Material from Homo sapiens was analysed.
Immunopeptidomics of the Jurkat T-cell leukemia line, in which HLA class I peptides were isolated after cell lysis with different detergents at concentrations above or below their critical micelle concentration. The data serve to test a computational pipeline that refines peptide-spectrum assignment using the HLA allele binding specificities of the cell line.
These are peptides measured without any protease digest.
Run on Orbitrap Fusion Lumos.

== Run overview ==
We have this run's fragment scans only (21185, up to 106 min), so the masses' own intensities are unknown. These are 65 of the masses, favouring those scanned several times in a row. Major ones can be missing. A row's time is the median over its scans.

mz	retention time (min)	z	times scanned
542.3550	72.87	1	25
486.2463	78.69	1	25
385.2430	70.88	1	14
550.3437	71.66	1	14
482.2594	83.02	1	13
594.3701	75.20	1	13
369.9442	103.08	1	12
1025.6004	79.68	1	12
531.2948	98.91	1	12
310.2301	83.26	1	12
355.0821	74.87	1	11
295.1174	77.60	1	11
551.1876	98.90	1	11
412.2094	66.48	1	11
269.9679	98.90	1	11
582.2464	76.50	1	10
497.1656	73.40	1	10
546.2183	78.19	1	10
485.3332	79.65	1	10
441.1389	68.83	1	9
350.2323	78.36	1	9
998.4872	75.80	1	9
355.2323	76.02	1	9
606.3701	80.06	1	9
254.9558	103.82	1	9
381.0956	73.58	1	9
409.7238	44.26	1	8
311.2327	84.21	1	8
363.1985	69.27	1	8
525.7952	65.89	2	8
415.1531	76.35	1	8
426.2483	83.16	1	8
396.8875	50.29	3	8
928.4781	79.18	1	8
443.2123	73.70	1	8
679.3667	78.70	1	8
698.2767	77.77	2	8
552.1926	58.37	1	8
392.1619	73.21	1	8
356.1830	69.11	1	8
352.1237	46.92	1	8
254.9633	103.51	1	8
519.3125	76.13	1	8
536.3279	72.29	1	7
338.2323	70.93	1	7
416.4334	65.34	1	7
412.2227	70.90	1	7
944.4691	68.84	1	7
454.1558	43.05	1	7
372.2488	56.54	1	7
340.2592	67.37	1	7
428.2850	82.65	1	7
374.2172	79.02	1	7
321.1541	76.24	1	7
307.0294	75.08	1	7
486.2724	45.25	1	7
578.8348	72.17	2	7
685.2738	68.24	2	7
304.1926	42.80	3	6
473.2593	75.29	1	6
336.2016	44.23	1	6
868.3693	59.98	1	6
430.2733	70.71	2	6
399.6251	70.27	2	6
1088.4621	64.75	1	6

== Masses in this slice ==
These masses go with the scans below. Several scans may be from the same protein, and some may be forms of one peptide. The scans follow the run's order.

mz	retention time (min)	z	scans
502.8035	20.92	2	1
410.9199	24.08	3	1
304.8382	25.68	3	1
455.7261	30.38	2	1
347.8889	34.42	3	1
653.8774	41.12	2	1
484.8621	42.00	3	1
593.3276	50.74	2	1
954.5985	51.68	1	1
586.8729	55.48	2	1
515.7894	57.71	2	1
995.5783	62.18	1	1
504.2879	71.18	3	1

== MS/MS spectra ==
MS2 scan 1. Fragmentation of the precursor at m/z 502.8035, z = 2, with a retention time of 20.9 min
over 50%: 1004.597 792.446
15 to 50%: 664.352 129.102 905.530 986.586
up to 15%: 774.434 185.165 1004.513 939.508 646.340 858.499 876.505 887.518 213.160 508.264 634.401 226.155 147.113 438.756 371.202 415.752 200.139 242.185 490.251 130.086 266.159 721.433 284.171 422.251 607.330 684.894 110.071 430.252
Top hit: VLKGVHSHK
Estimated confidence: 0.99
Protein: Large ribosomal subunit protein uL23 (RPL23A, P62750)
Peak labels: 110.071 is imm. H, 129.102 is y1-H2O, 130.086 is y1-NH3, 147.113 is y1, 185.165 is a2, 213.160 is b2, 242.185 is internal LK, 266.159 is y2-H2O, 284.171 is y2, 371.202 is y3, 422.251 is internal KGVH, 490.251 is y4-H2O, 508.264 is y4, 607.330 is y5, 634.401 is b6, 646.340 is y6-H2O, 664.352 is y6, 721.433 is b7, 774.434 is y7-H2O, 792.446 is y7, 858.499 is b8, 887.518 is y8-H2O, 905.530 is y8, 1004.597 is p

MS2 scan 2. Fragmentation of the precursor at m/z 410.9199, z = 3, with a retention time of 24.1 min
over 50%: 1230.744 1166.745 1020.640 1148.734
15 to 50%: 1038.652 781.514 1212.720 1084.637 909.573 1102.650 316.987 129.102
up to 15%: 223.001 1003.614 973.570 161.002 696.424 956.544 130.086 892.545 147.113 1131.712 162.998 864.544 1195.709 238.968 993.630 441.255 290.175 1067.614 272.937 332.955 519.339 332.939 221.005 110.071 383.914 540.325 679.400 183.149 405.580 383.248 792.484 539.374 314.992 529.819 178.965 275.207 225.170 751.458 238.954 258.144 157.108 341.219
Top hit: no reliable match

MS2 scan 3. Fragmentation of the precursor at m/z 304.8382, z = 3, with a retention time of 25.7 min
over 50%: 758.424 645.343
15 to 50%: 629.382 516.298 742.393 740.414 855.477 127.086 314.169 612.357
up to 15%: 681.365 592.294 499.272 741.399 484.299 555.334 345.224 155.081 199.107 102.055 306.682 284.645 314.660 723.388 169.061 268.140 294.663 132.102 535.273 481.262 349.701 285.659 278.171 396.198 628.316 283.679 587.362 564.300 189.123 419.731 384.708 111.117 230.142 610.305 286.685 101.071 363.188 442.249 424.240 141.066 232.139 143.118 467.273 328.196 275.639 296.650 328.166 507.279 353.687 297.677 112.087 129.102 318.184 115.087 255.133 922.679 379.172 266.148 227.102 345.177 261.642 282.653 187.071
Top hit: GPEGARRGL
Estimated confidence: 0.99
Protein: Fanconi anemia group E protein (FANCE, Q9HB96)
Peak labels: 102.055 is imm. E, 112.087 is imm. R-NH3, 127.086 is a2, 132.102 is y1, 155.081 is b2, 169.061 is internal EG-H2O, 187.071 is internal EG, 189.123 is y2, 199.107 is internal PE-CO, 227.102 is internal PE, 275.639 is b6-H2O(2+), 278.171 is y5-NH3(2+), 284.645 is b6(2+), 286.685 is y5(2+), 306.682 is y6-NH3(2+), 328.196 is y3-NH3, 345.224 is y3, 353.687 is b7-H2O(2+), 419.731 is y8-NH3(2+), 484.299 is y4-NH3, 555.334 is y5-NH3, 612.357 is y6-NH3, 629.382 is y6, 740.414 is y7-H2O, 741.399 is y7-NH3, 758.424 is y7, 855.477 is y8

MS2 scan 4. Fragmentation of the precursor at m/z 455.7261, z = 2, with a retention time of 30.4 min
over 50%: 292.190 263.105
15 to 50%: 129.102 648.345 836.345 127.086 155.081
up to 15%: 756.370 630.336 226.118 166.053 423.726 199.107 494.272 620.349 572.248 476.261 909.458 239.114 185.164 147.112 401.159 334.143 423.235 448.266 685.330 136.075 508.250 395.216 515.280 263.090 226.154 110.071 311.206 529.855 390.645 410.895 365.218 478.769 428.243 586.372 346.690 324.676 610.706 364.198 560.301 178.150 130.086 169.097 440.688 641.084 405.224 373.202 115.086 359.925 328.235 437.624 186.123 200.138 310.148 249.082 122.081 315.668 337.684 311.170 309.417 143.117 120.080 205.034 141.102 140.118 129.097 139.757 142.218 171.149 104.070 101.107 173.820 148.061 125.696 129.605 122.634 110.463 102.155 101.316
Top hit: GPAIHTAPM(ox)
Estimated confidence: 0.99
Protein: Draxin (DRAXIN, Q8NBI3)
Peak labels: 110.071 is imm. H, 127.086 is a2, 155.081 is b2, 166.053 is y1, 199.107 is y2-CH4SO, 226.118 is b3, 263.105 is y2, 310.148 is internal HTA, 315.668 is b7-H2O(2+), 324.676 is b7(2+), 334.143 is y3, 364.198 is b8-H2O(2+), 373.202 is b8(2+), 423.235 is internal AIHT, 423.726 is p-CH4SO(2+), 448.266 is a5, 476.261 is b5, 508.250 is y5-CH4SO, 572.248 is y5, 620.349 is a7, 630.336 is b7-H2O, 648.345 is b7, 685.330 is y6, 756.370 is y7

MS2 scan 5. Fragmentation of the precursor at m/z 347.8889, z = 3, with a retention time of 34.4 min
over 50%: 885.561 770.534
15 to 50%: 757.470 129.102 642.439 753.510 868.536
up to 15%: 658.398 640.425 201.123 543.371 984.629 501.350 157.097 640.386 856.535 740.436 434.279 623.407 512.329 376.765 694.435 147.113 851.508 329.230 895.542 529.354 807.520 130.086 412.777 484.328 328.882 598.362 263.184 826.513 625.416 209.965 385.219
Top hit: GVDIRVRVK
Estimated confidence: 0.99
Protein: Small ribosomal subunit protein uS9 (RPS16, P62249)
Peak labels: 129.102 is a2, 130.086 is y1-NH3, 147.113 is y1, 157.097 is b2, 328.882 is y8(3+), 329.230 is y5(2+), 385.219 is internal DIR, 434.279 is y7-H2O(2+), 484.328 is y4-NH3, 501.350 is y4, 640.425 is y5-NH3, 753.510 is y6-NH3, 770.534 is y6, 868.536 is y7-NH3, 885.561 is y7, 895.542 is b8, 984.629 is y8

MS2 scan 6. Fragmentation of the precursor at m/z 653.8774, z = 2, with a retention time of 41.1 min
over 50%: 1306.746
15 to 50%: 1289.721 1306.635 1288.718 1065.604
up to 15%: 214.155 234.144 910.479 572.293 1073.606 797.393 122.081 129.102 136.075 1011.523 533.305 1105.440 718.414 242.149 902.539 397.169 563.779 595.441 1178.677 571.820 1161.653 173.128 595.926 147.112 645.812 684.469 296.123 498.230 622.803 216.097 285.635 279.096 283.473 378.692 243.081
Top hit: QIYAIRQSISK
Estimated confidence: 0.99
Protein: Small ribosomal subunit protein uS9 (RPS16, P62249)
Peak labels: 129.102 is y1-H2O, 136.075 is imm. Y, 147.112 is y1, 214.155 is a2, 234.144 is y2, 242.149 is b2, 533.305 is y9(2+), 571.820 is b10-H2O(2+), 718.414 is y6, 902.539 is y8, 1065.604 is y9, 1073.606 is b9, 1161.653 is y10-NH3, 1178.677 is y10, 1306.746 is p

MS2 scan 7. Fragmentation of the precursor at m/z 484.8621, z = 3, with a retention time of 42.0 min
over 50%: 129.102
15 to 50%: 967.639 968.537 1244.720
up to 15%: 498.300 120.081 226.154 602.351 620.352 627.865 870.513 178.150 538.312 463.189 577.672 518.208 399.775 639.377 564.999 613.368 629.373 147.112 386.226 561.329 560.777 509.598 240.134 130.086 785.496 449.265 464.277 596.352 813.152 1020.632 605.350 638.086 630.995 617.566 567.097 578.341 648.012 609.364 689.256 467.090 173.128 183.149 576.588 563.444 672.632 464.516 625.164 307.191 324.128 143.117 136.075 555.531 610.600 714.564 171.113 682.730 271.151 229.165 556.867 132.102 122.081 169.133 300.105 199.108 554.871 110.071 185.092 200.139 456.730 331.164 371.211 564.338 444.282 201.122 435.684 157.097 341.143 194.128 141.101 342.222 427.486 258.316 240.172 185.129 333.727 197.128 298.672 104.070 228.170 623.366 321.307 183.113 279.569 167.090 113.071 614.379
Top hit: unassigned

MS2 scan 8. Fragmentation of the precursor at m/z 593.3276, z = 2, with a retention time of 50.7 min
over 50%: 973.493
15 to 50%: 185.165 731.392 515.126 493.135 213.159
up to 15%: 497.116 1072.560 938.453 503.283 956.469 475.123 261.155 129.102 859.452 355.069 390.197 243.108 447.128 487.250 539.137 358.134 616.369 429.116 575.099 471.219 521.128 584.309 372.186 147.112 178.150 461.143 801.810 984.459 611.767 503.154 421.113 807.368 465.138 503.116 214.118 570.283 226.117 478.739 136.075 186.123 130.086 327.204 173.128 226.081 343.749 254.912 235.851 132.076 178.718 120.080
Top hit: LVNQDILENK
Estimated confidence: 0.99
Protein: DNA primase small subunit (PRIM1, P49642)
Peak labels: 129.102 is y1-H2O, 130.086 is y1-NH3, 147.112 is y1, 185.165 is a2, 186.123 is internal VN-CO, 213.159 is b2, 214.118 is internal VN, 243.108 is internal NQ, 261.155 is y2, 327.204 is b3, 358.134 is internal NQD, 372.186 is y3-H2O, 390.197 is y3, 471.219 is internal NQDI, 478.739 is y8-NH3(2+), 487.250 is y8(2+), 503.283 is y4, 570.283 is b5, 616.369 is y5, 731.392 is y6, 859.452 is y7, 956.469 is y8-NH3, 973.493 is y8, 1072.560 is y9

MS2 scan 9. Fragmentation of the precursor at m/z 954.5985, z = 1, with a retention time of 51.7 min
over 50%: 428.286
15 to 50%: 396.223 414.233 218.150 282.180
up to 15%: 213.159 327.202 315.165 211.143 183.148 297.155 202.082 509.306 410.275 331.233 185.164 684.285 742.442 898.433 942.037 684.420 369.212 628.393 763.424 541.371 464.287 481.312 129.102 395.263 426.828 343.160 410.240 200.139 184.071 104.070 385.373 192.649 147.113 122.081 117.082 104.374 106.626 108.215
Top hit: VINSIPLAK
Estimated confidence: 0.99
Protein: Centrosomal protein of 57 kDa (CEP57, Q86XR8)
Peak labels: 129.102 is y1-H2O, 147.113 is y1, 183.148 is internal IP-CO, 184.071 is internal NS-H2O, 185.164 is a2, 200.139 is y2-H2O, 202.082 is internal NS, 211.143 is internal IP, 213.159 is b2, 218.150 is y2, 282.180 is internal PLA, 297.155 is internal INS-H2O, 315.165 is internal INS, 327.202 is b3, 331.233 is y3, 395.263 is internal IPLA, 396.223 is b4-H2O, 410.275 is y4-H2O, 414.233 is b4, 428.286 is y4, 509.306 is b5-H2O, 541.371 is y5, 742.442 is y7

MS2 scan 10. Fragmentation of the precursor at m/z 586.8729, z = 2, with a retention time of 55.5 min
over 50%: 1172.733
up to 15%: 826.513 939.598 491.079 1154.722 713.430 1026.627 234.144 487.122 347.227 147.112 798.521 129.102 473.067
Top hit: VGRLVSTLISK
Estimated confidence: 0.55
Other possibilities: RVLSVTGILSK (prob. 0.35)
Another sequence also explains some of the peaks.
Peak labels (best match): 129.102 is a2, 147.112 is y1, 234.144 is y2, 347.227 is y3, 713.430 is b7, 798.521 is a8, 826.513 is b8, 939.598 is b9, 1026.627 is b10, 1172.733 is p

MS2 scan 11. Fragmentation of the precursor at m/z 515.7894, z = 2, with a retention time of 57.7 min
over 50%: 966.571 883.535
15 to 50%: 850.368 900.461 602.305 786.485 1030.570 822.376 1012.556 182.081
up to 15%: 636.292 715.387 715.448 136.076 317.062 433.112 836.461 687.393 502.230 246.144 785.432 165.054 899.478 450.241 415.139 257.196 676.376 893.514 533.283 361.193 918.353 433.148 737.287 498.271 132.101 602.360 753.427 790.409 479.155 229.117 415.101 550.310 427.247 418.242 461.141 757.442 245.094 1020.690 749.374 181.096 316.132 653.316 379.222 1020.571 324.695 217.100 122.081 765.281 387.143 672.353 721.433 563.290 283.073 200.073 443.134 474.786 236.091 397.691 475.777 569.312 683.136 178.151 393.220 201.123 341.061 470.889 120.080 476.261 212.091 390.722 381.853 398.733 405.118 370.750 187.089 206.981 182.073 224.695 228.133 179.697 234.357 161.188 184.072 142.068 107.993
Top hit: M(ox)PALRSINL
Estimated confidence: 0.99
Protein: Leucine-rich repeat-containing protein 20 (LRRC20, Q8TCA0)
Peak labels: 132.101 is y1, 181.096 is b2-CH4SO, 217.100 is a2, 228.133 is y2-H2O, 229.117 is y2-NH3, 245.094 is b2, 246.144 is y2, 316.132 is b3, 393.220 is b7(2+), 450.241 is b8(2+), 602.360 is y5, 672.353 is b6, 715.448 is y6, 721.433 is b7-CH4SO, 757.442 is a7, 785.432 is b7, 786.485 is y7, 883.535 is y8, 899.478 is b8, 1030.570 is p

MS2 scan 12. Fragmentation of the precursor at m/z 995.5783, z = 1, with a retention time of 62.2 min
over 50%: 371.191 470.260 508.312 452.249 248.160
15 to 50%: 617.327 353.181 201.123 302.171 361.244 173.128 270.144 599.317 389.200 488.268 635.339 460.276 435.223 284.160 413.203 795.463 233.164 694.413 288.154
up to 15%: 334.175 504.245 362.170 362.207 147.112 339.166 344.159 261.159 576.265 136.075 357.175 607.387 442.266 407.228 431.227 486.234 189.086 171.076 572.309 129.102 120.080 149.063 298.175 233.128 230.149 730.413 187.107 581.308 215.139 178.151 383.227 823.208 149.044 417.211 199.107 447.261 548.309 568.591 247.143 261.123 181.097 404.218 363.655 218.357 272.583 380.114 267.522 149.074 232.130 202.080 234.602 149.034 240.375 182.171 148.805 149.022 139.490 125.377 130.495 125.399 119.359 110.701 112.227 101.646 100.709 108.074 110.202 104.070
Top hit: SITSVFITK
Estimated confidence: 0.99
Protein: Transformation/transcription domain-associated protein (TRRAP, Q9Y4A5)
Peak labels: 120.080 is imm. F, 129.102 is y1-H2O, 147.112 is y1, 171.076 is internal TS-H2O, 173.128 is a2, 187.107 is internal SV, 189.086 is internal TS, 201.123 is b2, 215.139 is internal IT, 230.149 is y2-H2O, 233.164 is internal FI-CO, 247.143 is internal VF, 248.160 is y2, 261.159 is internal FI, 270.144 is internal TSV-H2O, 288.154 is internal TSV, 302.171 is b3, 334.175 is internal SVF, 361.244 is y3, 362.207 is internal FIT, 371.191 is b4-H2O, 389.200 is b4, 435.223 is internal TSVF, 447.261 is internal SVFI, 460.276 is a5, 470.260 is b5-H2O, 488.268 is b5, 508.312 is y4, 617.327 is b6-H2O, 635.339 is b6, 694.413 is y6, 730.413 is b7-H2O, 795.463 is y7

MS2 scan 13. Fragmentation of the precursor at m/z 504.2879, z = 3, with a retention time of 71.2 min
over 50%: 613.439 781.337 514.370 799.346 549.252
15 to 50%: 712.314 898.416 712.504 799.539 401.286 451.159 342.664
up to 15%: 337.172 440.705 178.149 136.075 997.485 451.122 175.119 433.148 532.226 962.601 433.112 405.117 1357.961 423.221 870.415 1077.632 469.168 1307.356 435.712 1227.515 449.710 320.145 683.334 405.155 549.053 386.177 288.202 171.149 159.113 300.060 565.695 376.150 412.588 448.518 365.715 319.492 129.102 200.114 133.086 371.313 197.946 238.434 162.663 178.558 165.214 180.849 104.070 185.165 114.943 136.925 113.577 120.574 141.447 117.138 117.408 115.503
Top hit: SELPLDDQVILLR
Estimated confidence: 0.90
Protein: Retinoic acid receptor RXR-alpha (RXRA, P19793)
Peak labels: 175.119 is y1, 288.202 is y2, 401.286 is y3, 514.370 is y4, 613.439 is y5, 870.415 is a8, 898.416 is b8, 997.485 is b9

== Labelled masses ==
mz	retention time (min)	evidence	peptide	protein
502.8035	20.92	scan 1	VLKGVHSHK	RPL23A
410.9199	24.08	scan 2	unknown	-
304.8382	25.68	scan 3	GPEGARRGL	FANCE
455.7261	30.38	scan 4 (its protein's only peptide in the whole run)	GPAIHTAPM(ox)	DRAXIN (rests on one peptide)
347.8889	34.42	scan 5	GVDIRVRVK	RPS16
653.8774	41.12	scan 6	QIYAIRQSISK	RPS16
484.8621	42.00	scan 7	unknown	-
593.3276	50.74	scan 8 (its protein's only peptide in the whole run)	LVNQDILENK	PRIM1 (rests on one peptide)
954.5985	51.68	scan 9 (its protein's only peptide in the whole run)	VINSIPLAK	CEP57 (rests on one peptide)
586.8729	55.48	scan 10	VGRLVSTLISK (uncertain)	-
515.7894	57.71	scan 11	M(ox)PALRSINL	LRRC20
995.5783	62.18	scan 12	SITSVFITK	TRRAP
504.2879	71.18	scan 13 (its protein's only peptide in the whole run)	SELPLDDQVILLR	RXRA (rests on one peptide)

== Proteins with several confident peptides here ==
- Scans 5 and 6: 2 peptides of Small ribosomal subunit protein uS9 (RPS16, P62249). These scans cover residues 65-73 and 80-90 of its 146 residues.